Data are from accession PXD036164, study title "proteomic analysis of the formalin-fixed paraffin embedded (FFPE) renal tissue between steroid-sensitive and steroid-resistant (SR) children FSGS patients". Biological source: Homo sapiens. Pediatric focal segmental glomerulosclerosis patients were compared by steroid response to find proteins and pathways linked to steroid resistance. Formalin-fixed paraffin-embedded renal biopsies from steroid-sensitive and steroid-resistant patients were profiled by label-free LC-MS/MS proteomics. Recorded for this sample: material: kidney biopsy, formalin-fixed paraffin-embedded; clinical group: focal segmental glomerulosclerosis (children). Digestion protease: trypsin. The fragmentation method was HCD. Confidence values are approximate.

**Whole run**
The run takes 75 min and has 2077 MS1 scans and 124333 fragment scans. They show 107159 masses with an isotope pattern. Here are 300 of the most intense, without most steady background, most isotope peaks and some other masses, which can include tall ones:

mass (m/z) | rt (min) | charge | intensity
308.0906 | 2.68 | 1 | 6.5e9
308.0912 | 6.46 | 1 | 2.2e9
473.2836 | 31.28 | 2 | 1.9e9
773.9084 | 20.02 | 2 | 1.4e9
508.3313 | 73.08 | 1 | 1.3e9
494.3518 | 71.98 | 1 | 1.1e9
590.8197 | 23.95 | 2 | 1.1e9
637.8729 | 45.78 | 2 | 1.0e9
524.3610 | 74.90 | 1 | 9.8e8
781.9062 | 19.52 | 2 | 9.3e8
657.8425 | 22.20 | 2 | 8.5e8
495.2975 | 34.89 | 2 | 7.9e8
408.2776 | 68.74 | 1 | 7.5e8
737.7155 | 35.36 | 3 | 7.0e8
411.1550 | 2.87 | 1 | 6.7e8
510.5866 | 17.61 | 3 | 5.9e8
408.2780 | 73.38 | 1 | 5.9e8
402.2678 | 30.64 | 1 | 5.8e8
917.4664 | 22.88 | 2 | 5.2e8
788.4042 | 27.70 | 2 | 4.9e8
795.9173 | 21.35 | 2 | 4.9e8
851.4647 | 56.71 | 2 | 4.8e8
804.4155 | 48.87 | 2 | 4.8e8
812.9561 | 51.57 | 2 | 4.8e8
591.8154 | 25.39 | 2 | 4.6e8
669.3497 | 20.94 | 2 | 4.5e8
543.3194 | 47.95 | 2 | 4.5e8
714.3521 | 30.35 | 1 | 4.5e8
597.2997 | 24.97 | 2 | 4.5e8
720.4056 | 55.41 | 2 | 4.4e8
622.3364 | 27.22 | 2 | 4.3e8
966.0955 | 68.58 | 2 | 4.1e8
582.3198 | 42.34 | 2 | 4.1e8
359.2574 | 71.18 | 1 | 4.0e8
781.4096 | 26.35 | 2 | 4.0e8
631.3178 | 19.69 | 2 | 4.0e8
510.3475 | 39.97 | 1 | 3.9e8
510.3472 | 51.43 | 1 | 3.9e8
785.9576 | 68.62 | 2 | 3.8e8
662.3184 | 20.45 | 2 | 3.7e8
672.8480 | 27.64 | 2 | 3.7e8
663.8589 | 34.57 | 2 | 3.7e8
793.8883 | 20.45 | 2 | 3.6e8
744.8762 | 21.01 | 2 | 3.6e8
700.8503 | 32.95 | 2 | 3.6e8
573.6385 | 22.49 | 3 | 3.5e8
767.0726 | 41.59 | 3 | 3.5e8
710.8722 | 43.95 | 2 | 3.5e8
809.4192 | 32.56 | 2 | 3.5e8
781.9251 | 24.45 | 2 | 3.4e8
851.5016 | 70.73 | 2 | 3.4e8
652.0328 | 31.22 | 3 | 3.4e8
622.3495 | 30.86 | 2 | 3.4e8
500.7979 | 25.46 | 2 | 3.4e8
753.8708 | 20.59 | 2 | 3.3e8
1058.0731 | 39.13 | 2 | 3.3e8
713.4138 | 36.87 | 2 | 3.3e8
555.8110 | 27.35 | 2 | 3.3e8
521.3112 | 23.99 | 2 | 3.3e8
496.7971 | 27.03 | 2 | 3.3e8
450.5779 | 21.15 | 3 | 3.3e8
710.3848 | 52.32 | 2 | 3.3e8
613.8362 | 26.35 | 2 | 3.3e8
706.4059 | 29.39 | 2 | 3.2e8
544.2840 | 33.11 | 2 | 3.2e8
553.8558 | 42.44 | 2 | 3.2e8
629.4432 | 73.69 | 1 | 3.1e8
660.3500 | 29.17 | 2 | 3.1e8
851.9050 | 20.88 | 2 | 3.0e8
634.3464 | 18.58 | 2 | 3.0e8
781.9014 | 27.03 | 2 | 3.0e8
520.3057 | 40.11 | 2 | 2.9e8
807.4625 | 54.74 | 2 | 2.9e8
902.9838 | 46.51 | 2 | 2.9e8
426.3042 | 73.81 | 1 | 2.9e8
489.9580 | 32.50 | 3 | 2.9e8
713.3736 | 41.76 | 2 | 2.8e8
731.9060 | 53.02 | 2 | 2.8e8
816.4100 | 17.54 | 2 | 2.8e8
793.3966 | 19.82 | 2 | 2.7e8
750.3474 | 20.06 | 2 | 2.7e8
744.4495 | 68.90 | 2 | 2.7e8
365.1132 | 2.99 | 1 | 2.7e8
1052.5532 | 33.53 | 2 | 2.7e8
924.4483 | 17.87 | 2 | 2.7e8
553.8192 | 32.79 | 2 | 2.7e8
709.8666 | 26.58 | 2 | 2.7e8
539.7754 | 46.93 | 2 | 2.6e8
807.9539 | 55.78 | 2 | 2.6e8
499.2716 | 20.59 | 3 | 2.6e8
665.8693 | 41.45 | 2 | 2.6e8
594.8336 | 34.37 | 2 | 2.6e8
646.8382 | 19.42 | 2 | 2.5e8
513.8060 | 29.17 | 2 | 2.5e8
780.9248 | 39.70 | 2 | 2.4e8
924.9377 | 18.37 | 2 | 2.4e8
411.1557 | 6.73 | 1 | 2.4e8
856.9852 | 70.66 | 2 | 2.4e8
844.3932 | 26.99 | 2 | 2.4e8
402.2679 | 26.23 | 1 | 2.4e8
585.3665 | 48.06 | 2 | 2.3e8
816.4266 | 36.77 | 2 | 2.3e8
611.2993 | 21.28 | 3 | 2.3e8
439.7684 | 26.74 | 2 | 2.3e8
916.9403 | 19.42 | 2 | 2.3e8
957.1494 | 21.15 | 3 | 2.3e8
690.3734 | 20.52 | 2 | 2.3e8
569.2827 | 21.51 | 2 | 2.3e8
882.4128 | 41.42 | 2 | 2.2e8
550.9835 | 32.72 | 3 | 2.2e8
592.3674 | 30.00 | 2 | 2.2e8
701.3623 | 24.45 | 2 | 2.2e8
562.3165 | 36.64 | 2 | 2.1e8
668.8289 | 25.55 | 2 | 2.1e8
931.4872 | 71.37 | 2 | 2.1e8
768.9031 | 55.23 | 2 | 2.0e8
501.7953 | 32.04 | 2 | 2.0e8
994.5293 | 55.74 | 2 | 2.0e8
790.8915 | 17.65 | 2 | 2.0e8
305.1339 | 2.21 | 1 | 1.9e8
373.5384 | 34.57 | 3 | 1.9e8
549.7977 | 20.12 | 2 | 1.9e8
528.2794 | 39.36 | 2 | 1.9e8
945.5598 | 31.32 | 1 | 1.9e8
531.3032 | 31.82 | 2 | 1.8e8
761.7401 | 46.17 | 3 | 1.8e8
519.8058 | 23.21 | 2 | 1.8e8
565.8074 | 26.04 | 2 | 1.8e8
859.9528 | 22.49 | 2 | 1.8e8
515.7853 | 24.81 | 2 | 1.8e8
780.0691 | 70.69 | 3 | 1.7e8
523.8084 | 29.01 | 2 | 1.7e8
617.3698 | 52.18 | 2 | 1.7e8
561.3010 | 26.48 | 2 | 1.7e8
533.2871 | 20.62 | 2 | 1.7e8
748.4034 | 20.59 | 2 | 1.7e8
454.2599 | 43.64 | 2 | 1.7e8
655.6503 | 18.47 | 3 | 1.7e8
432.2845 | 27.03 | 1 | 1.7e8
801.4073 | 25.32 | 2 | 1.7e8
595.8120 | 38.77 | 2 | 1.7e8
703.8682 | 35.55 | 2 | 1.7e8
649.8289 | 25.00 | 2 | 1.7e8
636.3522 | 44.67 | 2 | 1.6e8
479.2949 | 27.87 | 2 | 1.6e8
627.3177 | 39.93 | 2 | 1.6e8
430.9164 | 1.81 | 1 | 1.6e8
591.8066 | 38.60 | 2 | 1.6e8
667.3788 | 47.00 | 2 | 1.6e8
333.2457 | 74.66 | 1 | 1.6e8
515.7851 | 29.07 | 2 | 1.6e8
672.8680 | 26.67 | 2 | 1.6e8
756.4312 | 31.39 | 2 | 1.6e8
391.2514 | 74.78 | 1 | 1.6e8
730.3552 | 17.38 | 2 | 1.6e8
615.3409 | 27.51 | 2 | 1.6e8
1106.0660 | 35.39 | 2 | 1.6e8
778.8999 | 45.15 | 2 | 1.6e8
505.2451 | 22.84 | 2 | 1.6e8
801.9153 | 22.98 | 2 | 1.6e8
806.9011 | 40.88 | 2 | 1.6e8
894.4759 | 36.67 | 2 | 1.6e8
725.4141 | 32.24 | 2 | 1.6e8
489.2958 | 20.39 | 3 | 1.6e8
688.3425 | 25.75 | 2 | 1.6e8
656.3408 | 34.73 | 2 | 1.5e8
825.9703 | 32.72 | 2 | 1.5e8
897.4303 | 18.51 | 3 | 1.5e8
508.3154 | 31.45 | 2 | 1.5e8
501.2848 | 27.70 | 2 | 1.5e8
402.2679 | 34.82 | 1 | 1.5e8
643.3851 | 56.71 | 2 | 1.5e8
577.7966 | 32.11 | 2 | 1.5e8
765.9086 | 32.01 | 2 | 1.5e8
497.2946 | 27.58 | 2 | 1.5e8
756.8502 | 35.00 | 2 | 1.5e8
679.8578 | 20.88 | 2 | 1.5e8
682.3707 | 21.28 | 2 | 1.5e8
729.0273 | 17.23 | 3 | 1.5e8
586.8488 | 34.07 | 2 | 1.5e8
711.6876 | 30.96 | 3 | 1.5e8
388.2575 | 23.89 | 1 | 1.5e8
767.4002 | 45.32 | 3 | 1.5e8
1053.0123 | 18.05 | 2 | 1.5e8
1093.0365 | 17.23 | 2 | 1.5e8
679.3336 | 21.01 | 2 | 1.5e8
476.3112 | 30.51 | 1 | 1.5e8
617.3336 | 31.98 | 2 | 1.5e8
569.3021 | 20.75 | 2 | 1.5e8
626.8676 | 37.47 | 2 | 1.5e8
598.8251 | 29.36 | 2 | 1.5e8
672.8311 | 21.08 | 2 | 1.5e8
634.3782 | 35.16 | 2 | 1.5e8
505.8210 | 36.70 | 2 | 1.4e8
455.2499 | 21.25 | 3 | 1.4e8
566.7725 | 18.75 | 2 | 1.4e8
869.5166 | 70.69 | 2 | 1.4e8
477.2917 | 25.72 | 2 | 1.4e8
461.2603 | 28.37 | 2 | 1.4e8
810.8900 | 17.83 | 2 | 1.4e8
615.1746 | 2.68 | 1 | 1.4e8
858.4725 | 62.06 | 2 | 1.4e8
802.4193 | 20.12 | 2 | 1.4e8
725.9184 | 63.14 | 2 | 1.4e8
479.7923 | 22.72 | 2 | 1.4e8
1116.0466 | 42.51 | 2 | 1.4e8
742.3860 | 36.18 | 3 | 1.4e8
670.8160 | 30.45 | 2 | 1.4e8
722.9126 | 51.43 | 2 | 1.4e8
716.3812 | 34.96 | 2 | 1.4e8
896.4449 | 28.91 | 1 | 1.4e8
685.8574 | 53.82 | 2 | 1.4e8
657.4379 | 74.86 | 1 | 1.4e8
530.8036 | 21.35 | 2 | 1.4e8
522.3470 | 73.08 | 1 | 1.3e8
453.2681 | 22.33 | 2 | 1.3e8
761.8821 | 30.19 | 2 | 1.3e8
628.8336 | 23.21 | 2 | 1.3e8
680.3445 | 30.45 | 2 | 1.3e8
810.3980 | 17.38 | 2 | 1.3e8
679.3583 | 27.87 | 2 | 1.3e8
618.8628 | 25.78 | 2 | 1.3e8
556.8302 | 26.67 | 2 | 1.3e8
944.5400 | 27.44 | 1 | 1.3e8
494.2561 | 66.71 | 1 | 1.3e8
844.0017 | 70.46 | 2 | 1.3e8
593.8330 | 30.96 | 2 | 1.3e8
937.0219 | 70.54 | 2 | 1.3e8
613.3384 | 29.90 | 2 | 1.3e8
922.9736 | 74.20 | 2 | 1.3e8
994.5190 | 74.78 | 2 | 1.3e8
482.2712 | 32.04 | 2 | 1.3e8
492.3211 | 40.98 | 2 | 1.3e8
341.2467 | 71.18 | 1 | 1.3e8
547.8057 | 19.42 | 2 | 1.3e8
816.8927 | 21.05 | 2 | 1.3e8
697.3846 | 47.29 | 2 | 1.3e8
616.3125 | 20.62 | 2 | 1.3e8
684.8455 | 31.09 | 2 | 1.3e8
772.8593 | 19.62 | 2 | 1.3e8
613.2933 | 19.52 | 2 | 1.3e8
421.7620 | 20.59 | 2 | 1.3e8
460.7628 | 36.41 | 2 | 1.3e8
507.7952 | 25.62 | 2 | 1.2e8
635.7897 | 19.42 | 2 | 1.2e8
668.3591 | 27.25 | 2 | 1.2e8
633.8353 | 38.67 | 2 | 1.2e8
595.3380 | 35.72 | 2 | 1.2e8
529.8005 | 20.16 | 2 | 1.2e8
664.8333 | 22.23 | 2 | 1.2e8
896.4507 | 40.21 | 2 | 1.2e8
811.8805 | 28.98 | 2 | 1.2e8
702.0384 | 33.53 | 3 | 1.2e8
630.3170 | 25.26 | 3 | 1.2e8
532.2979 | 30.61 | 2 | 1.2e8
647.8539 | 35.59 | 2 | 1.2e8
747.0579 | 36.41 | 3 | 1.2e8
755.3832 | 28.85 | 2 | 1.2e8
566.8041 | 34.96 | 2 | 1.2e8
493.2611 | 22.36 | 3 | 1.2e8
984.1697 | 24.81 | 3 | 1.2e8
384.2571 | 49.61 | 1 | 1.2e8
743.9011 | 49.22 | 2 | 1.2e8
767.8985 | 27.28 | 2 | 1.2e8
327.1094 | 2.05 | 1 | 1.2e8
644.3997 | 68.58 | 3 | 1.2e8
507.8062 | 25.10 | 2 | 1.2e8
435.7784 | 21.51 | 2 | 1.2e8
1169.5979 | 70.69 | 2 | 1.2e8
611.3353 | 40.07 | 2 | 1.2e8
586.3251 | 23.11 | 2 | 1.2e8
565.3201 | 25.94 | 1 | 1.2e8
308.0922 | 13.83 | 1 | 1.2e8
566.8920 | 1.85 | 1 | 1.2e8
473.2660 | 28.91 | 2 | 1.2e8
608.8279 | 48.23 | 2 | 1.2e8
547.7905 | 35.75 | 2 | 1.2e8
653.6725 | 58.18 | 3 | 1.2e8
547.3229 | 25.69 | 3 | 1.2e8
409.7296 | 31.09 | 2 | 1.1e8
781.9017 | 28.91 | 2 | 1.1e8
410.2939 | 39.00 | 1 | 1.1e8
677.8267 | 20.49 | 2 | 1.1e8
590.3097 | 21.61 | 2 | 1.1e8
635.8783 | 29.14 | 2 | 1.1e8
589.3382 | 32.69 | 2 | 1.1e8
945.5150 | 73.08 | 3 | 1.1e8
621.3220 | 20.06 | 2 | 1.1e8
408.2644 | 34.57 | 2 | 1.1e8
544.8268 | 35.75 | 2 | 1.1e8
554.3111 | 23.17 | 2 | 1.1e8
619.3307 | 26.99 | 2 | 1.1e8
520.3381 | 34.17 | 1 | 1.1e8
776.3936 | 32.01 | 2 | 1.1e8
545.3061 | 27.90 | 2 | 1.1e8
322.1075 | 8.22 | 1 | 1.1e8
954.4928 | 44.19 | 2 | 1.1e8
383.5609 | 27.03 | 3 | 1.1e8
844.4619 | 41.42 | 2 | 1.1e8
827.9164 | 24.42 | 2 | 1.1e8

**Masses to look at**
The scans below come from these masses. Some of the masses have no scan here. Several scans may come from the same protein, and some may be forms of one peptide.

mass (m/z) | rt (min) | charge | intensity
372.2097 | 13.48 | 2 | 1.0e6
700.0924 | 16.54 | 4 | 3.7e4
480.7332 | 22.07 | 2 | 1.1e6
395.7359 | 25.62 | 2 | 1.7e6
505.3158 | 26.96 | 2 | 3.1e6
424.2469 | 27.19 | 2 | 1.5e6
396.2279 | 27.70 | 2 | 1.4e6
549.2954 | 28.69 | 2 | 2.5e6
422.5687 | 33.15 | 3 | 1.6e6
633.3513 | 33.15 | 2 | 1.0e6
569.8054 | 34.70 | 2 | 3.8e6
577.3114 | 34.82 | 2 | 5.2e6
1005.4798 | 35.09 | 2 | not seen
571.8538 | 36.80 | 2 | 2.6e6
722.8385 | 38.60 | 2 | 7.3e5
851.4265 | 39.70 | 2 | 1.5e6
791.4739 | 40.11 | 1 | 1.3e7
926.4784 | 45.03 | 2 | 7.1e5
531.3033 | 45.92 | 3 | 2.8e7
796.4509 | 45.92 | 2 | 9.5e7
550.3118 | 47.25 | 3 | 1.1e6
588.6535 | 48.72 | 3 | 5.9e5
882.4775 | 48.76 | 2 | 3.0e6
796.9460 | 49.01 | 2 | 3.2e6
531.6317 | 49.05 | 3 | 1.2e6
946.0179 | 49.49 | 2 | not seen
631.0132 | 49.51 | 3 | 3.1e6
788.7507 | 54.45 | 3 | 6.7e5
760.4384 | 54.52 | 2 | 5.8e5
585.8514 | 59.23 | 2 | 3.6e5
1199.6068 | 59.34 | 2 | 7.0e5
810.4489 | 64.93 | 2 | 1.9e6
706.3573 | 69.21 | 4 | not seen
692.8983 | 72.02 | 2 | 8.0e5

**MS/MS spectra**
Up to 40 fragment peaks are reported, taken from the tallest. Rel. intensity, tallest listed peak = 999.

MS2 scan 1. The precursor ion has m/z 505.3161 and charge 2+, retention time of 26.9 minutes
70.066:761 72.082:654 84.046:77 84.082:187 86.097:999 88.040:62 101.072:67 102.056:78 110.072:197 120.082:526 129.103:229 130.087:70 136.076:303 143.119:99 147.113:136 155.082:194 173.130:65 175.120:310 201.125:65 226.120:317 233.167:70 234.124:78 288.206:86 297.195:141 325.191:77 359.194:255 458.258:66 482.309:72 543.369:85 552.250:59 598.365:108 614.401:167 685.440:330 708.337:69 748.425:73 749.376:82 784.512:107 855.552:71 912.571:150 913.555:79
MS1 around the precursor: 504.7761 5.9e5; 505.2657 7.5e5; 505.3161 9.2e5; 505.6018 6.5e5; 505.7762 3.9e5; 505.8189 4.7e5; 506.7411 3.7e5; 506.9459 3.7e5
Explained peaks: y1 +R at 175.12 | y2 +L at 288.21 | y5 +AAI at 543.37 | y6 +A at 614.40 | y7 +A at 685.44 | y8 +V at 784.51 | y9 +A at 855.55 | y10 +G at 912.57 | b2 +PG at 155.08 | b3 +A at 226.12 | b4 +V at 325.19 | a4 at 297.20 | imm P at 70.07 | imm V at 72.08 | imm L/I at 86.10
Best candidate: PGAVAAAAILR (firm)

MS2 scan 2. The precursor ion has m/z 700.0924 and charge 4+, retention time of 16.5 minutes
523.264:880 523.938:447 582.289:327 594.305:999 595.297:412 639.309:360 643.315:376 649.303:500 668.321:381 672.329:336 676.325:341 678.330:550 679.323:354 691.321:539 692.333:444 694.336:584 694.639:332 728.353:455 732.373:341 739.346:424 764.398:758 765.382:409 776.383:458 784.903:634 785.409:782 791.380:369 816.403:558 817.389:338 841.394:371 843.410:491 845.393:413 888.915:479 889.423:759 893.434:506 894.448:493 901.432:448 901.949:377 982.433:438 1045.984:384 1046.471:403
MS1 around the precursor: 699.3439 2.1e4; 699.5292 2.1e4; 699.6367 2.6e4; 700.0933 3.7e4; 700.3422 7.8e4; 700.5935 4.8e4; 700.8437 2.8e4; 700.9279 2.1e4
Explained peaks: y4 at 523.26 | y5 +A at 594.31 | y7 +GL at 764.40 | y8 +E at 893.43 | b15²⁺ at 728.35 | b18²⁺ +YSA at 888.92 | b21²⁺ +QEG at 1045.98 | b14-NH3²⁺ at 676.33 | b18²⁺ 13C at 889.42
Best candidate: AGPAHAGHTAPM[Oxidation]RPSYSAQEGLAGYQR (good)

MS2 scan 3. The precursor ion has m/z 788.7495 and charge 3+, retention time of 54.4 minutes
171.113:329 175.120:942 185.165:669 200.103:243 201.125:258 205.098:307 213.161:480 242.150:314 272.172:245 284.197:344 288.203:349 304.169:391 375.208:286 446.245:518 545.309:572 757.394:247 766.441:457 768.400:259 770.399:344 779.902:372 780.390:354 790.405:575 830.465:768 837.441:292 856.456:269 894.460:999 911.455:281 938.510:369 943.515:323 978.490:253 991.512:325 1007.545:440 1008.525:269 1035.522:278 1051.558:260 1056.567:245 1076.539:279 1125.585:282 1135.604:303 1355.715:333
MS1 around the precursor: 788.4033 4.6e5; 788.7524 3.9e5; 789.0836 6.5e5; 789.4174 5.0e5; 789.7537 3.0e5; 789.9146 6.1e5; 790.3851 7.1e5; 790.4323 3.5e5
Explained peaks: y1 +R at 175.12 | y2 +I at 288.20 | y7 at 837.44 | y8 +G at 894.46 | y9 +I at 1007.55 | y10 +Q at 1135.60 | b2 +GF at 205.10 | b3 +V at 304.17 | b4 +A at 375.21 | b5 +A at 446.25 | b6 +V at 545.31 | y8-CH4SO at 830.47 | int VAA at 242.15
Best candidate: GFVAAVVNGSAQGAQIGAM[Oxidation]LM[Oxidation]AIR (good)

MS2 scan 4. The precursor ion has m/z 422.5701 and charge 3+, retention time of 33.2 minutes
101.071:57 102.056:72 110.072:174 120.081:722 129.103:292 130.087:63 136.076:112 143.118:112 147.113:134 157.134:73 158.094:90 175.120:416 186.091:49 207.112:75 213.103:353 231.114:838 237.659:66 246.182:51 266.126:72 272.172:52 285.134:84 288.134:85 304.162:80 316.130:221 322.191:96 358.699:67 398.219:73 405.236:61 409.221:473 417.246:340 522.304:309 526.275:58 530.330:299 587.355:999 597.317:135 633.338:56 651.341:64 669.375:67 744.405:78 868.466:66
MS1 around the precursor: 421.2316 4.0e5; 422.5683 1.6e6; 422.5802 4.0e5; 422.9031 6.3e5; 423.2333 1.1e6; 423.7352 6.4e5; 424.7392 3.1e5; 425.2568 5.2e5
Explained peaks: y1 +R at 175.12 | y2 +F at 322.19 | y3 +S at 409.22 | y4 +I at 522.30 | y5 +F at 669.38 | y7 +QA at 868.47 | b3 +LFH at 398.22 | b4 +Q at 526.28 | b5 +A at 597.32 | y1-NH3 at 158.09 | imm Q at 101.07 | imm H at 110.07 | imm F at 120.08
Best candidate: LFHQAFISFR (firm)

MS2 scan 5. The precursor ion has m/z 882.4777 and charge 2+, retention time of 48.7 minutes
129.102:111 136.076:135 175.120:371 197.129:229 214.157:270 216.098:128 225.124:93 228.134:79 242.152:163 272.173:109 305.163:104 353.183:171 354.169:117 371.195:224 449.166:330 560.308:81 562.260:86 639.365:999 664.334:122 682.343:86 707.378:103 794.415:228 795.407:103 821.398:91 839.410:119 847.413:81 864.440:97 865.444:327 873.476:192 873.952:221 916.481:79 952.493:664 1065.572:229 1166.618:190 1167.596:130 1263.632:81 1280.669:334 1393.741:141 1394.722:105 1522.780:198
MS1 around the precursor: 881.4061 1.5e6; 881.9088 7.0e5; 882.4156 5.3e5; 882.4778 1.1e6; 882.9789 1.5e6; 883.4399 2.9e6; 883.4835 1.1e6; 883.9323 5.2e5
Explained peaks: y1 +R at 175.12 | y6 at 560.31 | y7 +F at 707.38 | y8 +S at 794.42 | y9 +A at 865.44 | y10 +S at 952.49 | y11 +I at 1065.57 | y12 +T at 1166.62 | y13 +N at 1280.67 | y14 +I at 1393.74 | y15 +E at 1522.78 | b2 +QI at 242.15 | b3 +E at 371.20 | y13-NH3 at 1263.63 | b2-NH3 at 225.12 | b3-H2O at 353.18 | b3-NH3 at 354.17 | b6-NH3 at 682.34 | a2 at 214.16 | p-H2O²⁺ at 873.48 | p-NH3²⁺ at 873.95 | int NT at 216.10 | int IN at 228.13
Best candidate: QIEINTISASFGGLASR (firm)

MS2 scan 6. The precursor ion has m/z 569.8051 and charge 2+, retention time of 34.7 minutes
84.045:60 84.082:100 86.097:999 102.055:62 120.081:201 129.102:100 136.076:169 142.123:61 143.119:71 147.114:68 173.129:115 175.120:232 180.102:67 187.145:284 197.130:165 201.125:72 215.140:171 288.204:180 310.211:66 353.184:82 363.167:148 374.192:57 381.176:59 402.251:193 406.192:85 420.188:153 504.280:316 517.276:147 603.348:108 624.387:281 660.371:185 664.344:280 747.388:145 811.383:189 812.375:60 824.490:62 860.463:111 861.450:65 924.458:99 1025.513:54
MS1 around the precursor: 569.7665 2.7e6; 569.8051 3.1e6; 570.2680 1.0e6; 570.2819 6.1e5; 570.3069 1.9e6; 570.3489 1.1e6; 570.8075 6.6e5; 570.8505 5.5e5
Explained peaks: y1 +R at 175.12 | y2 +L at 288.20 | y3 +N at 402.25 | y4 +N[Deamidated] at 517.28 | y5 +F at 664.34 | y6 +M[Oxidation] at 811.38 | y6²⁺ at 406.19 | y7 +L at 924.46 | y8 +T at 1025.51 | b2 +IT at 215.14 | y6-CH4SO²⁺ at 374.19 | y7-CH4SO at 860.46 | b2-H2O at 197.13 | b3-H2O at 310.21 | a2 at 187.15 | imm L/I at 86.10 | imm F at 120.08
Best candidate: ITLM[Oxidation]FN[Deamidated]NLR (fair) / ITLM[Oxidation]FNN[Deamidated]LR (speculative)

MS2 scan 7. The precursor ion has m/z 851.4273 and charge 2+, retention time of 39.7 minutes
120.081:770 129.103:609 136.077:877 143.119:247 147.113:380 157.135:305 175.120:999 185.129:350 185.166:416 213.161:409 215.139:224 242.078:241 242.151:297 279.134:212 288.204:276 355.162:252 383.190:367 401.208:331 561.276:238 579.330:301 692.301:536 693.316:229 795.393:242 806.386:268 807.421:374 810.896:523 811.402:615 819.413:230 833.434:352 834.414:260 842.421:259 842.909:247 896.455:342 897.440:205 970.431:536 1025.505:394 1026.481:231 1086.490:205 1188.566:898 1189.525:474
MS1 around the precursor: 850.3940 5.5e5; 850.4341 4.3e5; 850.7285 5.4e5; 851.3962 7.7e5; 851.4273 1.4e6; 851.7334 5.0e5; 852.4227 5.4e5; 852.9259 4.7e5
Explained peaks: y1 +R at 175.12 | y2 +I at 288.20 | y5 +FSG at 579.33 | y7 +TD at 795.39 | y8 +T at 896.46 | y9 +Q[Deamidated] at 1025.51 | y10 +Y at 1188.57 | b2 +AI at 185.13 | b4 +DT at 401.21 | b7 +IYQ[Deamidated] at 806.39 | b4-H2O at 383.19 | a2 at 157.14 | p-H2O²⁺ at 842.42 | p-NH3²⁺ at 842.91 | int TI at 215.14 | imm F at 120.08 | imm Y at 136.08
Best candidate: AIDTIYQ[Deamidated]TTDFSGIR (firm)

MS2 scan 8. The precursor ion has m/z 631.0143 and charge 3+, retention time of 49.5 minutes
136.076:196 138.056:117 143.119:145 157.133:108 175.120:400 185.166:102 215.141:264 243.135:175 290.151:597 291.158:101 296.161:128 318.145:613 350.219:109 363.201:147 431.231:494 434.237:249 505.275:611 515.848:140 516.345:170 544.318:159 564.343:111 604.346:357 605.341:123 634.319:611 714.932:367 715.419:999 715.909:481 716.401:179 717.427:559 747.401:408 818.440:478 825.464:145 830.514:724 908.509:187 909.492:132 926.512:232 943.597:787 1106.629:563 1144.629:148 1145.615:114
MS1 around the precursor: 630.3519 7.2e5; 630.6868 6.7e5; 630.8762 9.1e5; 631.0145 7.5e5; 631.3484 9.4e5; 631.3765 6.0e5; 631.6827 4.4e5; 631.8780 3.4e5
Explained peaks: y1 +R at 175.12 | y3 +ST at 363.20 | y4 +A at 434.24 | y5 +A at 505.28 | y6 +E at 634.32 | y7 +L at 747.40 | y8 +A at 818.44 | b3 +VIH at 350.22 | b7 at 825.46 | b8 +T at 926.51 | b10 +FA at 1144.63 | b8-H2O at 908.51 | b8-NH3 at 909.49 | a2 at 185.17
Best candidate: VIHLTFNTFALEAASTR (firm)

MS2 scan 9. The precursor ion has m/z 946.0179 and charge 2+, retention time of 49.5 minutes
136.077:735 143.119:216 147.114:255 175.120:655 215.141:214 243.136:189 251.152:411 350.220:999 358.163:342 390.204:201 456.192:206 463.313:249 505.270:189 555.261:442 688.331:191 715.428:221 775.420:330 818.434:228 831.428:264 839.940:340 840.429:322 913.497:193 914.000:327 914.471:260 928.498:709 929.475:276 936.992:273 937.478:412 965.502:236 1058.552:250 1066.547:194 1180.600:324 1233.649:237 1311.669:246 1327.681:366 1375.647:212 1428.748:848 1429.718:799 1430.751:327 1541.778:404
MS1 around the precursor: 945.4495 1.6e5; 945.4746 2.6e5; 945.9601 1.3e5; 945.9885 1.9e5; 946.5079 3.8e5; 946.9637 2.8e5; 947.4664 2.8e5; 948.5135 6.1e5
The same neutral mass as scan 8, at another charge and at about the same time. The peaks in common include that scan's b3, y1, y5 and y8.
Explained peaks: y1 +R at 175.12 | y5 at 505.27 | y8 +ALE at 818.43 | y9 +F at 965.50 | y10 +T at 1066.55 | y11 +N at 1180.60 | y12 +F at 1327.68 | y14 +LT at 1541.78 | y15²⁺ +H at 839.94 | b3 +VIH at 350.22 | y15-NH3²⁺ at 831.43 | p-H2O²⁺ at 936.99 | p-NH3²⁺ at 937.48
Best candidate: VIHLTFNTFALEAASTR (firm)

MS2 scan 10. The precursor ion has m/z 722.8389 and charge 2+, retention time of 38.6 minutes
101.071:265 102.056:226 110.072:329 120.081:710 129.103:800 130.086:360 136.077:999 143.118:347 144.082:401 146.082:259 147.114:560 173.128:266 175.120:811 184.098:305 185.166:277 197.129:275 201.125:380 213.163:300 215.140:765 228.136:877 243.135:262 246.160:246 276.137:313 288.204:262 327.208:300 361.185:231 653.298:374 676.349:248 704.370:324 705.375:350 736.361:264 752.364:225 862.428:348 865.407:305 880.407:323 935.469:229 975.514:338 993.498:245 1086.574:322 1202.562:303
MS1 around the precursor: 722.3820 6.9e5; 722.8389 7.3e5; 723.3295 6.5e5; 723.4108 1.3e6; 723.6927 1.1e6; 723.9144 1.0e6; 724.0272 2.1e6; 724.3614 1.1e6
Explained peaks: y1 +R at 175.12 | y2 +A at 246.16 | y3 +D at 361.19 | y6 +DFL at 736.36 | y7 +E at 865.41 | b2 +EL at 243.14 | a1 at 102.06 | a2 at 215.14 | imm F at 120.08 | imm Y at 136.08
Best candidate: ELSSYEDFLDAR (firm)

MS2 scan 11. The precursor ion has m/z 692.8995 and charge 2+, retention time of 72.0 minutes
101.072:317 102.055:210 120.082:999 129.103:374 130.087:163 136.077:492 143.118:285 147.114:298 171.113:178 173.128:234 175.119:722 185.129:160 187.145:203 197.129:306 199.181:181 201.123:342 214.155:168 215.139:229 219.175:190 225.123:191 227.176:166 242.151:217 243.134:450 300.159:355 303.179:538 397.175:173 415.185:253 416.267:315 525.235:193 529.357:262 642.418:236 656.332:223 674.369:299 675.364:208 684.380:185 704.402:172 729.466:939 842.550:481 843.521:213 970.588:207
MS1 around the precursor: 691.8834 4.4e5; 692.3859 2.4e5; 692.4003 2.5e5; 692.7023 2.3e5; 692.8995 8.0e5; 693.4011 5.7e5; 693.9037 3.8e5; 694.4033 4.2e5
Explained peaks: y1 +R at 175.12 | y3 +GA at 303.18 | y4 +L at 416.27 | y5 +L at 529.36 | y6 +L at 642.42 | y7 +S at 729.47 | y8 +L at 842.55 | y9 +Q at 970.59 | b2 +[Formyl]-TL at 243.13 | b3 +G at 300.16 | b4 +D at 415.19 | b6 +QL at 656.33 | b2-H2O at 225.12 | b4-H2O at 397.18 | b5-H2O at 525.24 | a1 at 102.06 | a2 at 215.14 | p-NH3²⁺ at 684.38 | int LG-CO at 143.12 | int LG at 171.11 | int LS-CO at 173.13 | int LL-CO at 199.18 | int LS at 201.12 | int QL-CO at 214.16 | int LL at 227.18 | int QL at 242.15 | imm Q at 101.07
Best candidate: [Formyl]-TLGDQLSLLLGAR (fair)

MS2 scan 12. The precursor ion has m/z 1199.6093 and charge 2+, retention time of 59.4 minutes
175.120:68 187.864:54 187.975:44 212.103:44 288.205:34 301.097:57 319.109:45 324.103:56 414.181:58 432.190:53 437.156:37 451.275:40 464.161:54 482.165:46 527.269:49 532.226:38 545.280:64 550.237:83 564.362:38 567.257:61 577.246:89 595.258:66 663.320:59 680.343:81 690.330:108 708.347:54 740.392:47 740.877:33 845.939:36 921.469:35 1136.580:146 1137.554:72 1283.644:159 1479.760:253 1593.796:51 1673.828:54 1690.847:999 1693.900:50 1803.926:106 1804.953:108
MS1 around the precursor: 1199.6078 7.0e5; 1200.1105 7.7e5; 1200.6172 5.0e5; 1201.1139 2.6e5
Explained peaks: y1 +R at 175.12 | y2 +L at 288.21 | y3 +Y at 451.28 | y4 +L at 564.36 | y7 +NNE at 921.47 | y9 +SQ at 1136.58 | y10 +F at 1283.64 | y12 +PV at 1479.76 | y12²⁺ at 740.39 | y13 +N at 1593.80 | y14 +P at 1690.85 | y14²⁺ at 845.94 | y15 +L at 1803.93 | b2 +YC[Carbamidomethyl] at 324.10 | b4 +GT at 482.17 | b5 +L at 595.26 | b6 +L at 708.35 | y14-NH3 at 1673.83 | b4-H2O at 464.16 | b5-H2O at 577.25 | b6-H2O at 690.33 | a6 at 680.34 | int PN at 212.10 | int C[Carbamidomethyl]GT-H2O at 301.10 | int C[Carbamidomethyl]GT at 319.11
Best candidate: YC[Carbamidomethyl]GTLLPNPVFSQNNELYLR (firm)

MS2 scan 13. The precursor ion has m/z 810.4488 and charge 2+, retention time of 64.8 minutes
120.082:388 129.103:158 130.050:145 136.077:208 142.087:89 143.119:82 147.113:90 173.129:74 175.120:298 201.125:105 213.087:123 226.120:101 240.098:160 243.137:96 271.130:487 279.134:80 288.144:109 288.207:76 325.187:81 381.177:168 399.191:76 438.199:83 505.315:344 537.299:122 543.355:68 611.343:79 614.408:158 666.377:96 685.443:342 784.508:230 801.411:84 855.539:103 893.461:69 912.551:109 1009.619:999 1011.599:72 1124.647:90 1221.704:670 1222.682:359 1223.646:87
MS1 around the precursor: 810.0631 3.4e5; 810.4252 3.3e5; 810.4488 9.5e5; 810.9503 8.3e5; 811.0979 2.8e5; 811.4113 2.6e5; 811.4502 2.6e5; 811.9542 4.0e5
Against scan 1, this peptide measures about 610.27 Da heavier. The peaks in common include scan 1's y1, y2, y6, y7, y8, y9 and y10.
Explained peaks: y1 +R at 175.12 | y2 +L at 288.21 | y5 +AAI at 543.36 | y6 +A at 614.41 | y7 +A at 685.44 | y8 +V at 784.51 | y9 +A at 855.54 | y10 +G at 912.55 | y11 +P at 1009.62 | y11²⁺ at 505.32 | y12 +D at 1124.65 | y13 +P at 1221.70 | y13²⁺ at 611.34 | b1 +[Formyl]-L at 142.09 | b2 +E at 271.13 | b3 +Q at 399.19 | y14-H2O²⁺ at 666.38 | b3-H2O at 381.18 | a2 at 243.14 | int PD at 213.09 | int QP at 226.12 | int PGAV at 325.19 | int QPDP at 438.20
Best candidate: [Formyl]-LEQPDPGAVAAAAILR (fair)

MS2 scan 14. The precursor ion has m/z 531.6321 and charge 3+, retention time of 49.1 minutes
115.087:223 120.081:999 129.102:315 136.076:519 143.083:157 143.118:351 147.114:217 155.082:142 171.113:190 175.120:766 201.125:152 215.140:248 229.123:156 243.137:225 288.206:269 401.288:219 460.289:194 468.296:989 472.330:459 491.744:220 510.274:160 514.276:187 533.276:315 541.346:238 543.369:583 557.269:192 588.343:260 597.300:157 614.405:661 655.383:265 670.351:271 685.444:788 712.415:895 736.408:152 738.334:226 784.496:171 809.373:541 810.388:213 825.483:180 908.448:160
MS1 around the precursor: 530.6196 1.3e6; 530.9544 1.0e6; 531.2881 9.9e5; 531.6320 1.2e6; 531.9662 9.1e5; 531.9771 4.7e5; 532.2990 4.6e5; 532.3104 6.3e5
Compared with scan 1, this peptide measures about 583.26 Da heavier. The peaks in common include that scan's y1, y2, y5, y6 and y7. Shifted by that mass: scan 1's b2 to 738.33 (b7 here), b3 to 809.37 (b8 here), b4 to 908.45 (b9 here).
Explained peaks: y1 +R at 175.12 | y2 +L at 288.21 | y3 +I at 401.29 | y4 +A at 472.33 | y5 +A at 543.37 | y6 +A at 614.41 | y7 +A at 685.44 | b2 +LE at 243.14 | b7 at 738.33 | b8 +A at 809.37 | b9 +V at 908.45 | a2 at 215.14
Best candidate: LEQ[Deamidated]PDPGAVAAAAILR (good)

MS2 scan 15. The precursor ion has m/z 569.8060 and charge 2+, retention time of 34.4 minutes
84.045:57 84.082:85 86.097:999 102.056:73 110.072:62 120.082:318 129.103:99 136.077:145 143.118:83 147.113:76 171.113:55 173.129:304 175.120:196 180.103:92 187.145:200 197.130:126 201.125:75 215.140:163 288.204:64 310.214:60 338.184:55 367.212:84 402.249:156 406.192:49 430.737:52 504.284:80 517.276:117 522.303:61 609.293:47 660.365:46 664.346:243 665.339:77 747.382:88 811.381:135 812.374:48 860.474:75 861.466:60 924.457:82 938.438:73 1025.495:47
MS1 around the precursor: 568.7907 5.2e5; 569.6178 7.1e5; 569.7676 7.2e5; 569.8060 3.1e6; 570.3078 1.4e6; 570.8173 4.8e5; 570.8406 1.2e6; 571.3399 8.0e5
Explained peaks: y1 +R at 175.12 | y2 +L at 288.20 | y3 +N at 402.25 | y4 +N[Deamidated] at 517.28 | y5 +F at 664.35 | y6 +M[Oxidation] at 811.38 | y6²⁺ at 406.19 | y7 +L at 924.46 | b2 +IT at 215.14 | y6-CH4SO at 747.38 | b2-H2O at 197.13 | b3-H2O at 310.21 | a2 at 187.15 | imm L/I at 86.10 | imm F at 120.08
Best candidate: ITLM[Oxidation]FN[Deamidated]NLR (good)

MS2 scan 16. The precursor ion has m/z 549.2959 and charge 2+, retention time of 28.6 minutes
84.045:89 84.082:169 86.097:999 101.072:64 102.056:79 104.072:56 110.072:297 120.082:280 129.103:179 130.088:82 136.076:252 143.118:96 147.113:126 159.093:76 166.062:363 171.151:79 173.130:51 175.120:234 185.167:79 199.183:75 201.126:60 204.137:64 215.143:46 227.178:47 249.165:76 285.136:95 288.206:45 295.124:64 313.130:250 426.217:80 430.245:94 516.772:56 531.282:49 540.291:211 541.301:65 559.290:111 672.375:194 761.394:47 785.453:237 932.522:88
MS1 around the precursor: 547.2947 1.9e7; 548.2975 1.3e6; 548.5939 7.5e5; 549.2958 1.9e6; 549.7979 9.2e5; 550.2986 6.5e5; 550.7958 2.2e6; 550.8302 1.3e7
Explained peaks: y1 +R at 175.12 | y4 +TGP at 430.25 | y5 +E at 559.29 | y6 +I at 672.38 | y7 +L at 785.45 | y8 +F at 932.52 | b1 +[Formyl]-H at 166.06 | b2 +F at 313.13 | b3 +L at 426.22 | b2-H2O at 295.12 | a2 at 285.14 | p-H2O²⁺ at 540.29 | int LI-CO at 199.18 | int LI at 227.18 | imm E-H2O at 84.05 | imm L/I at 86.10 | imm E at 102.06 | imm H at 110.07 | imm F at 120.08
Best candidate: [Formyl]-HFLIETGPR (good)

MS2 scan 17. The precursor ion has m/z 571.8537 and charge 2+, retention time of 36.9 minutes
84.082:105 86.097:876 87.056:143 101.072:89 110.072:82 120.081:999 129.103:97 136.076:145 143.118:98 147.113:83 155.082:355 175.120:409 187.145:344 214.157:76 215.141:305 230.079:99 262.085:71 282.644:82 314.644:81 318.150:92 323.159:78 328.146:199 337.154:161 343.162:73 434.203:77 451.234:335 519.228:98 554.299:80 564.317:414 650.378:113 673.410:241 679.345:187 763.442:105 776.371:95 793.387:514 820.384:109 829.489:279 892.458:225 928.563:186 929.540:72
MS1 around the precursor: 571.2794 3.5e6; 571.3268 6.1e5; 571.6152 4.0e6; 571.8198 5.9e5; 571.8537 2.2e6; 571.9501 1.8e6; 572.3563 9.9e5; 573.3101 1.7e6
Explained peaks: y1 +R at 175.12 | y7 at 673.41 | y9 +GV at 829.49 | y10 +V at 928.56 | b2 +TL at 215.14 | a2 at 187.15 | imm L/I at 86.10
Best candidate: TLVGVGASLGLR (good)

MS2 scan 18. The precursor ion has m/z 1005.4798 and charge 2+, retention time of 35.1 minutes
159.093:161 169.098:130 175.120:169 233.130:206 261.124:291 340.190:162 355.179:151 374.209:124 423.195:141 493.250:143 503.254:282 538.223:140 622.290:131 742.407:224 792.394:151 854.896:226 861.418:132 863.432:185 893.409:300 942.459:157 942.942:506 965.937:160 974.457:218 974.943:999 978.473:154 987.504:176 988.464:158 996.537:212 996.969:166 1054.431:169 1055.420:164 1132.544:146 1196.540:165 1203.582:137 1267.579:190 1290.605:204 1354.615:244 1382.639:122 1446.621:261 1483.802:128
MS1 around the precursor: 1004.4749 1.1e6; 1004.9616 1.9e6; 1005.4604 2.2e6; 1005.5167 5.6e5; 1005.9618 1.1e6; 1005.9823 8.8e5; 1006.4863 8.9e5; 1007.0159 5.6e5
Explained peaks: y4 at 493.25 | y5 +E at 622.29 | y7 +GL at 792.39 | y8 +A at 863.43 | y9 +D at 978.47 | y11 +AM[Oxidation] at 1196.54 | y12 +A at 1267.58 | y13 +S at 1354.62 | y16²⁺ +PAW at 854.90 | y11-CH4SO at 1132.54 | y12-CH4SO at 1203.58 | y13-CH4SO at 1290.61 | p-NH3²⁺ at 996.97 | int PAW at 355.18 | imm W at 159.09
Best candidate: TSLPAWSAAM[Oxidation]DAGLEAM[Oxidation]QK (firm)

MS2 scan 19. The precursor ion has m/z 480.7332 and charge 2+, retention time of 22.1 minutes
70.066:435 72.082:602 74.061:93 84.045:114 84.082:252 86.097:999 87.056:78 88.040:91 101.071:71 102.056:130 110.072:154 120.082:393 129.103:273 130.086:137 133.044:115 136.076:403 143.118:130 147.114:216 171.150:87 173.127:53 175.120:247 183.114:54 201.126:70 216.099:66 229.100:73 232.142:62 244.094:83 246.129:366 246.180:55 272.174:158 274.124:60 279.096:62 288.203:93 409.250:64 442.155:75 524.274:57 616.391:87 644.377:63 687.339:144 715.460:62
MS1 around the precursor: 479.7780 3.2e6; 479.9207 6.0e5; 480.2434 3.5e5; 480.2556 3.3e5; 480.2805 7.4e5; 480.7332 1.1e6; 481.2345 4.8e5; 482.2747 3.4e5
Explained peaks: y1 +K at 147.11 | y2 +V at 246.18 | y3 +Y at 409.25 | y4 +D at 524.27 | y5 +Y at 687.34 | b2 +C[Carbamidomethyl]L at 274.12 | y1-H2O at 129.10 | y1-NH3 at 130.09 | a1 at 133.04 | a2 at 246.13 | imm V at 72.08 | imm K-NH3 at 84.08 | imm L/I at 86.10 | imm D at 88.04 | imm Y at 136.08
Best candidate: C[Carbamidomethyl]LYDYVK (firm)

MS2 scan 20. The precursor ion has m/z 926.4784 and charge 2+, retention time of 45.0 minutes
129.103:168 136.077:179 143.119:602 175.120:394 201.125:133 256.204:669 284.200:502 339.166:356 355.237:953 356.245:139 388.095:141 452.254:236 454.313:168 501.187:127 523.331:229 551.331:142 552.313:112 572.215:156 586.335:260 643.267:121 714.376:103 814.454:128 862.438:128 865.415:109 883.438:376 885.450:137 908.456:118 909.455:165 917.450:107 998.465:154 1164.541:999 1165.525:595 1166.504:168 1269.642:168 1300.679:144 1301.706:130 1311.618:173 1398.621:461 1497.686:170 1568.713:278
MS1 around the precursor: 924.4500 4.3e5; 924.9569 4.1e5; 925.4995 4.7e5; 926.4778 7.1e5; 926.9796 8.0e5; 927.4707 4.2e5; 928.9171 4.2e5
Explained peaks: y1 +R at 175.12 | y10 at 1164.54 | y11 +F at 1311.62 | y12 +S at 1398.62 | y13 +V at 1497.69 | y14 +A at 1568.71 | b2 +[Carbamidomethyl]-II at 284.20 | b3 +A at 355.24 | b4 +V at 454.31 | b5-H2O at 523.33 | b12-H2O at 1269.64 | a1 at 143.12 | a2 at 256.20 | p-H2O²⁺ at 917.45
Best candidate: [Carbamidomethyl]-IIAVSFPSTANEENFR (speculative)

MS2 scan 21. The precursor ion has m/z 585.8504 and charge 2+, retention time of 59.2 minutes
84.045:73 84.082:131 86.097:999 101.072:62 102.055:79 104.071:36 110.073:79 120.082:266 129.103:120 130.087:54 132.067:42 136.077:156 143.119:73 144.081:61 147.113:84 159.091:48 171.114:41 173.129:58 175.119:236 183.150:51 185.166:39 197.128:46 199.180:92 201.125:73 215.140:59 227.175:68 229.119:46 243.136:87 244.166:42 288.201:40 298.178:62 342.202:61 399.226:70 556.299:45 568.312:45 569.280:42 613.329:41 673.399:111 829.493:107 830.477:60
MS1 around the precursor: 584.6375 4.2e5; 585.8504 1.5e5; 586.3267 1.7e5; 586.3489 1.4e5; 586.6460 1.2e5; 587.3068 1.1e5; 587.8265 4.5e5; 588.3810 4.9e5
Against scan 17, the neutral mass is about 27.99 Da heavier. The peaks in common include that scan's y1, y7 and y9. Moved by the same mass: scan 17's b2 to 243.14.
Explained peaks: y1 +R at 175.12 | y2 +L at 288.20 | y7 at 673.40 | y9 +GV at 829.49 | b2 +[Formyl]-TL at 243.14 | b3 +V at 342.20 | b4 +G at 399.23 | a1 at 102.06 | a2 at 215.14 | int LG-CO at 143.12 | int LG at 171.11 | int SL-CO at 173.13 | int SL at 201.13 | imm L/I at 86.10
Best candidate: [Formyl]-TLVGVGASLGLR (fair)

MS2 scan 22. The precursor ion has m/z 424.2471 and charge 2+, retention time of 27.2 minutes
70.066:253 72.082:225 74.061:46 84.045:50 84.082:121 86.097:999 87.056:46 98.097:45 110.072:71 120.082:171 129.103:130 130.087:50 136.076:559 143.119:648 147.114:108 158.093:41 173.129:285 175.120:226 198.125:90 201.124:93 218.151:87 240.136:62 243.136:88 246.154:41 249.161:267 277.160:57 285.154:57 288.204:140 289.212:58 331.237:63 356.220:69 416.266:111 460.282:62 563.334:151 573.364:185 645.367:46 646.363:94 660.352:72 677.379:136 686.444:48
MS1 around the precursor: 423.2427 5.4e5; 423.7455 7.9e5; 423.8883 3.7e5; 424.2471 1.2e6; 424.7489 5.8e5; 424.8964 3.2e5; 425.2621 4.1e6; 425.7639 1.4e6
Explained peaks: y1 +R at 175.12 | y2 +A at 246.15 | y4 +GL at 416.27 | y5 +F at 563.33 | y6 +N at 677.38 | b2 +[Carbamidomethyl]-LN at 285.15 | y1-NH3 at 158.09 | y6-NH3 at 660.35 | a1 at 143.12 | imm L/I at 86.10 | imm N at 87.06 | imm F at 120.08
Best candidate: [Carbamidomethyl]-LNFGLAR (good)

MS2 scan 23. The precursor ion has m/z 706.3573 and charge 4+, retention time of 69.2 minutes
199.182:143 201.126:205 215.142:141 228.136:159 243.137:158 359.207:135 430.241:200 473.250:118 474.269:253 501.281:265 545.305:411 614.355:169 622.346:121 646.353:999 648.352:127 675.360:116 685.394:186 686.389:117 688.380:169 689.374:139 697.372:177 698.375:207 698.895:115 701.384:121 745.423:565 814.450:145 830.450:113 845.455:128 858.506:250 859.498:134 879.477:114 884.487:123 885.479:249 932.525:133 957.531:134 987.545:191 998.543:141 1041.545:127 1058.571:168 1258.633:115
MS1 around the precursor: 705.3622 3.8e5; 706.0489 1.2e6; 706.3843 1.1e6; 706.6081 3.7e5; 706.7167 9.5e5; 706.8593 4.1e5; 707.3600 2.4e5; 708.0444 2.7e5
Explained peaks: y3 +PSR at 359.21 | y4 +A at 430.24 | y5 +A at 501.28 | y6 +L at 614.36 | y7 +A at 685.39 | y8 +E at 814.45 | y9 +A at 885.48 | y10 +I at 998.54
Best candidate: ATFAGLYSLDVGEEGDQAIAEALAAPSR (good)
Another precursor seems to contribute: GAASSVLELTEAELVTAEAVR (3+), giving y4 at 474.27 | y5 at 545.31 | y6 at 646.35 | y7 at 745.42 | y8 at 858.51 | y9 at 987.55

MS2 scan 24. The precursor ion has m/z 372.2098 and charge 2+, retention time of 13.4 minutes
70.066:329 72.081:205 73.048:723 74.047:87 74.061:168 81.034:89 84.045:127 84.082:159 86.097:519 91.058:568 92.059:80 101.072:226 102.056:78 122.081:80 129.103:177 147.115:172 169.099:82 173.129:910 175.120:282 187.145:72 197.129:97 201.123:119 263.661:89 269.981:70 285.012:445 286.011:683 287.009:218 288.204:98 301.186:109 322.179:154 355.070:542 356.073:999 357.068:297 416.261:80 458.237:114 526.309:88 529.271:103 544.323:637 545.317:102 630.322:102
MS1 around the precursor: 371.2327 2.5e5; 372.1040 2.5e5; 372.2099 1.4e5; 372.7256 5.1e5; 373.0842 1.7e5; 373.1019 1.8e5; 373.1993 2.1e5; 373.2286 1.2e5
Explained peaks: y1 +R at 175.12 | y4 +PEG at 458.24 | y5 +A at 529.27 | y6 +T at 630.32 | b2-H2O at 197.13 | a2 at 187.15 | imm P at 70.07 | imm T at 74.06 | imm E-H2O at 84.05 | imm L/I at 86.10 | imm E at 102.06
Best candidate: ITAPEGR (firm)

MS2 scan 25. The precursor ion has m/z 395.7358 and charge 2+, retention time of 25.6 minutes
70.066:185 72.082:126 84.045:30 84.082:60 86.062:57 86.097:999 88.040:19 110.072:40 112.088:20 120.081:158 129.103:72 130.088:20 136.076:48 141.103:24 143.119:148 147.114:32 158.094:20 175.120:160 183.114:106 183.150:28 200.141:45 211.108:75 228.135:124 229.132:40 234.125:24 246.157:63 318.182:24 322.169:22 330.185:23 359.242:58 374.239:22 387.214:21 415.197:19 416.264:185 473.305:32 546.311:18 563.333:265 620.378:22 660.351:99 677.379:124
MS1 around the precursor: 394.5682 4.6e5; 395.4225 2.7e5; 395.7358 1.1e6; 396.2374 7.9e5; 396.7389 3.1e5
Relative to scan 22, this peptide measures about 57.02 Da lighter. Shared peaks include scan 22's y1, y2, y4, y5 and y6. Moved by the same mass: that scan's b2 to 228.14.
Explained peaks: y1 +R at 175.12 | y2 +A at 246.16 | y3 +L at 359.24 | y4 +G at 416.26 | y5 +F at 563.33 | y6 +N at 677.38 | b2 +LN at 228.14 | y1-NH3 at 158.09 | y2-NH3 at 229.13 | y5-NH3 at 546.31 | y6-NH3 at 660.35 | b2-NH3 at 211.11 | b4-NH3 at 415.20 | a2 at 200.14 | int FGL at 318.18 | imm L/I at 86.10 | imm R-NH3 at 112.09 | imm F at 120.08
Best candidate: LNFGLAR (firm)

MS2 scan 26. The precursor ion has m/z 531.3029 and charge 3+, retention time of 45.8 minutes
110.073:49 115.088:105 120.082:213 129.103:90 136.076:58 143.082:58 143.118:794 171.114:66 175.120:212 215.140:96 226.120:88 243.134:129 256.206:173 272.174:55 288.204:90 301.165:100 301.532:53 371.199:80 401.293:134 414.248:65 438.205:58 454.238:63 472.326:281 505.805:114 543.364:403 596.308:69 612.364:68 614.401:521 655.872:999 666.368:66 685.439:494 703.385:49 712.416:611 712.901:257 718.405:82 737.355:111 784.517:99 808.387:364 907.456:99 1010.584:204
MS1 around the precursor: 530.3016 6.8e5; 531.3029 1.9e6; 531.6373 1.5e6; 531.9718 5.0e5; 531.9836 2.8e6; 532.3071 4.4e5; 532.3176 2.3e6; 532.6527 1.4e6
Compared with scan 14, the neutral mass is about 0.99 Da lighter. Recurring here: scan 14's b2, y1, y2, y3, y4, y5, y6 and y7. Moved by the same mass: scan 14's b7 to 737.36, b8 to 808.39, b9 to 907.46.
Explained peaks: y1 +R at 175.12 | y2 +L at 288.20 | y3 +I at 401.29 | y4 +A at 472.33 | y5 +A at 543.36 | y6 +A at 614.40 | y7 +A at 685.44 | b2 +LE at 243.13 | b3 +Q at 371.20 | b7 at 737.36 | b8 +A at 808.39 | b9 +V at 907.46 | a2 at 215.14 | int AA-CO at 115.09 | int AA at 143.08 | int AV-CO at 143.12 | int AV at 171.11 | int QP at 226.12
Best candidate: LEQPDPGAVAAAAILR (firm)

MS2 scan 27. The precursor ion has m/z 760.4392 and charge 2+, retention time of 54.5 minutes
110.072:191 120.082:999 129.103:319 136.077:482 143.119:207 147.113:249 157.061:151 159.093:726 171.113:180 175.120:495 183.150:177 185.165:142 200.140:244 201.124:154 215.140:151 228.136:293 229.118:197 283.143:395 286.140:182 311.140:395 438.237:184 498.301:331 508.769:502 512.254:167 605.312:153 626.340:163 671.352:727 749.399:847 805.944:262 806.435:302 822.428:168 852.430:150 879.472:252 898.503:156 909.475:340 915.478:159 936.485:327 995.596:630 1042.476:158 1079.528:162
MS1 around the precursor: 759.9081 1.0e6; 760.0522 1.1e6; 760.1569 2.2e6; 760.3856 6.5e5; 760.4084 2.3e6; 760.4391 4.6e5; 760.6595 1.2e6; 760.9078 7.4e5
Explained peaks: nothing assigned
Best candidate: unidentified

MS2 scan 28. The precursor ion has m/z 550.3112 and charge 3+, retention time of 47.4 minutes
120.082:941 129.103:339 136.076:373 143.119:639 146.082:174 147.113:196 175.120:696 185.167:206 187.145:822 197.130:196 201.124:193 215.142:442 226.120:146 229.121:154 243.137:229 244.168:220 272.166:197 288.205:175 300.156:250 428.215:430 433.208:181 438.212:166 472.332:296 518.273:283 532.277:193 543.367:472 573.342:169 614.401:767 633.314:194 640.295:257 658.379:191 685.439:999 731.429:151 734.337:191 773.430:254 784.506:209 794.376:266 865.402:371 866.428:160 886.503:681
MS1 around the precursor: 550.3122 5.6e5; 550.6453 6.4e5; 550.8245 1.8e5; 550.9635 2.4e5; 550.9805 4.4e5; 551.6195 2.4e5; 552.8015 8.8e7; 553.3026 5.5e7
Compared with scan 26, the neutral mass is about 57.02 Da heavier. Recurring here: that scan's y1, y2, y4, y5, y6 and y7. Moved by the same mass: scan 26's b2 to 300.16, b3 to 428.22, b7 to 794.38, b8 to 865.40.
Explained peaks: y1 +R at 175.12 | y2 +L at 288.21 | y4 +AI at 472.33 | y5 +A at 543.37 | y6 +A at 614.40 | y7 +A at 685.44 | y8 +V at 784.51 | b2 +[Carbamidomethyl]-LE at 300.16 | b3 +Q at 428.22 | b5 +PD at 640.30 | b7 +PG at 794.38 | b8 +A at 865.40 | a1 at 143.12 | int QP at 226.12
Best candidate: [Carbamidomethyl]-LEQPDPGAVAAAAILR (fair) / LE[Carbamidomethyl]QPDPGAVAAAAILR (speculative)

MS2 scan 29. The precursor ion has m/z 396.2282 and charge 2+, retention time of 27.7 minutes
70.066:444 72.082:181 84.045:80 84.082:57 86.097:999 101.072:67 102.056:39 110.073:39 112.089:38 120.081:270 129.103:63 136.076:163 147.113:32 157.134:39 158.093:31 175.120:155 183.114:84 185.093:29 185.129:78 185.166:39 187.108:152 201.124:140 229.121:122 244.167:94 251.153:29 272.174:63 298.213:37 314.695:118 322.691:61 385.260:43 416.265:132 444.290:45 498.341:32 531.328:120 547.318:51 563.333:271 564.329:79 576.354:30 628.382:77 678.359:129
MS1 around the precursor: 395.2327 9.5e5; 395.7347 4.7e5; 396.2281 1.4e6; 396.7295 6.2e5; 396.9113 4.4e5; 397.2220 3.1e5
Compared with scan 25, this peptide measures about 0.98 Da heavier. The peaks in common include that scan's y1, y4 and y5. Moved by the same mass: scan 25's b2 to 229.12, y6 to 678.36.
Explained peaks: y1 +R at 175.12 | y4 +GLA at 416.27 | y5 +F at 563.33 | y6 +N[Deamidated] at 678.36 | b2 +LN[Deamidated] at 229.12 | y1-NH3 at 158.09 | a2 at 201.12 | int LA-CO at 157.13 | int LA at 185.13 | imm L/I at 86.10 | imm R-NH3 at 112.09 | imm F at 120.08
Best candidate: LN[Deamidated]FGLAR (firm)

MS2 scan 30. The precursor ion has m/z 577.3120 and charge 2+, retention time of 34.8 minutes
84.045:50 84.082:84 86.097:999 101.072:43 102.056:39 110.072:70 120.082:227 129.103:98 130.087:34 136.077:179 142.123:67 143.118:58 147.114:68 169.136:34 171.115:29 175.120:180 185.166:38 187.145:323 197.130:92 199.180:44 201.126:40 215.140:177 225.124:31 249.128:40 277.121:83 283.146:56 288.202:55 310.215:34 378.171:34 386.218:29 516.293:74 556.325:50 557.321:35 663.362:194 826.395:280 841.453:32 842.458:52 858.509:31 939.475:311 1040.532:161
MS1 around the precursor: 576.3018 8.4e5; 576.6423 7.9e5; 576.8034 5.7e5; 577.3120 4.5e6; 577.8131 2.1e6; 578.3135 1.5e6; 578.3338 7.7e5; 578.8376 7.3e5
Compared with scan 15, this peptide measures about 15.01 Da heavier. Recurring here: scan 15's b2, y1 and y2. Shifted by that mass: scan 15's y6 to 826.40, y7 to 939.48.
Explained peaks: y1 +R at 175.12 | y2 +L at 288.20 | y4 +NN at 516.29 | y5 +F at 663.36 | y6 +M[Dioxidation] at 826.40 | y7 +L at 939.48 | y8 +T at 1040.53 | b2 +IT at 215.14 | b2-H2O at 197.13 | b3-H2O at 310.22 | a2 at 187.15 | int LM[Dioxidation]-CO at 249.13 | int LM[Dioxidation] at 277.12 | int TLM[Dioxidation] at 378.17 | imm L/I at 86.10 | imm F at 120.08
Best candidate: ITLM[Dioxidation]FNNLR (good)

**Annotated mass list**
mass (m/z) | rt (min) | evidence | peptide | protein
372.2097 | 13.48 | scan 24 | ITAPEGR | CUBN
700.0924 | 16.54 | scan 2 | AGPAHAGHTAPM[Oxidation]RPSYSAQEGLAGYQR | TNS1
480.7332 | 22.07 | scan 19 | C[Carbamidomethyl]LYDYVK | CUBN
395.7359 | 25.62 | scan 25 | LNFGLAR | TKFC
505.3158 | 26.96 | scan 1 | PGAVAAAAILR | TKFC
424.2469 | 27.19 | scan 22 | [Carbamidomethyl]-LNFGLAR | TKFC
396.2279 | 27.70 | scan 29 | LN[Deamidated]FGLAR | TKFC
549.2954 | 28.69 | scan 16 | [Formyl]-HFLIETGPR | TNS1
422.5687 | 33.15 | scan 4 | LFHQAFISFR | SUPV3L1
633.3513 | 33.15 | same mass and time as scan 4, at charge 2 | LFHQAFISFR | SUPV3L1
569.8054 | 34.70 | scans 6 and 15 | ITLM[Oxidation]FN[Deamidated]NLR | CUBN
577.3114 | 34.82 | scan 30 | ITLM[Dioxidation]FNNLR | CUBN
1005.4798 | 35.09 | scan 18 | TSLPAWSAAM[Oxidation]DAGLEAM[Oxidation]QK | TKFC
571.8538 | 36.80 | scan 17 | TLVGVGASLGLR | TYMP
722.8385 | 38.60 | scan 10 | ELSSYEDFLDAR | LNPEP
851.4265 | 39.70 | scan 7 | AIDTIYQ[Deamidated]TTDFSGIR | ADAM10
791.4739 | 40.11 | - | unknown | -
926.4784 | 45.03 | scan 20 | [Carbamidomethyl]-IIAVSFPSTANEENFR (only a guess) | TNS1, if the peptide is right
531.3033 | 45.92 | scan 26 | LEQPDPGAVAAAAILR | TKFC
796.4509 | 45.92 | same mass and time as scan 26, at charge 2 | LEQPDPGAVAAAAILR | TKFC
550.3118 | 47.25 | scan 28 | [Carbamidomethyl]-LEQPDPGAVAAAAILR (uncertain) | TKFC, if the peptide is right
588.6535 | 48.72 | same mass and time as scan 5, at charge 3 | QIEINTISASFGGLASR | GSS
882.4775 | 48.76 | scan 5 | QIEINTISASFGGLASR | GSS
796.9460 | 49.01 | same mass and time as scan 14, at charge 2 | LEQ[Deamidated]PDPGAVAAAAILR | TKFC
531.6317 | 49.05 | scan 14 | LEQ[Deamidated]PDPGAVAAAAILR | TKFC
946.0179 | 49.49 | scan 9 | VIHLTFNTFALEAASTR | CUBN
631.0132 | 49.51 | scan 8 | VIHLTFNTFALEAASTR | CUBN
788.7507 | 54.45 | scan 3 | GFVAAVVNGSAQGAQIGAM[Oxidation]LM[Oxidation]AIR | TYMP
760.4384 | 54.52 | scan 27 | unknown | -
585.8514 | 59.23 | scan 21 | [Formyl]-TLVGVGASLGLR (uncertain) | TYMP, if the peptide is right
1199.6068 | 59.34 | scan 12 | YC[Carbamidomethyl]GTLLPNPVFSQNNELYLR | CUBN
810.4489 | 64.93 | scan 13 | [Formyl]-LEQPDPGAVAAAAILR (uncertain) | TKFC, if the peptide is right
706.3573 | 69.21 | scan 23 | ATFAGLYSLDVGEEGDQAIAEALAAPSR | GSS
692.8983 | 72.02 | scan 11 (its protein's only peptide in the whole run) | [Formyl]-TLGDQLSLLLGAR (uncertain) | MRC2, if the peptide is right (rests on one peptide)

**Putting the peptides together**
- Scans 1, 14, 18, 22, 25, 26 and 29: 4 peptides of Triokinase/FMN cyclase (TKFC, Q3LXA3). These scans cover residues 116-122, 466-484 and 552-567 of its 575 residues. Scans 13 and 28 may belong here too.
- Scans 2 and 16: 2 peptides of Tensin-1 (TNS1, Q9HBL0). These scans cover residues 692-718 and 1630-1638 of its 1839 residues. Scan 20 may belong here too.
- Scans 3 and 17: 2 peptides of Thymidine phosphorylase (TYMP, P19971). These scans cover residues 56-79 and 254-265 of its 482 residues. Scan 21 may belong here too.
- Scans 5 and 23: 2 peptides of Glutathione synthetase (GSS, P48637). These scans cover residues 142-158 and 333-360 of its 474 residues.
- Scans 6, 8, 9, 12, 15, 19, 24 and 30: 5 peptides of Cubilin (CUBN, O60494). These scans cover residues 2482-2488, 2490-2498, 3196-3212, 3215-3221 and 3469-3488 of its 3623 residues.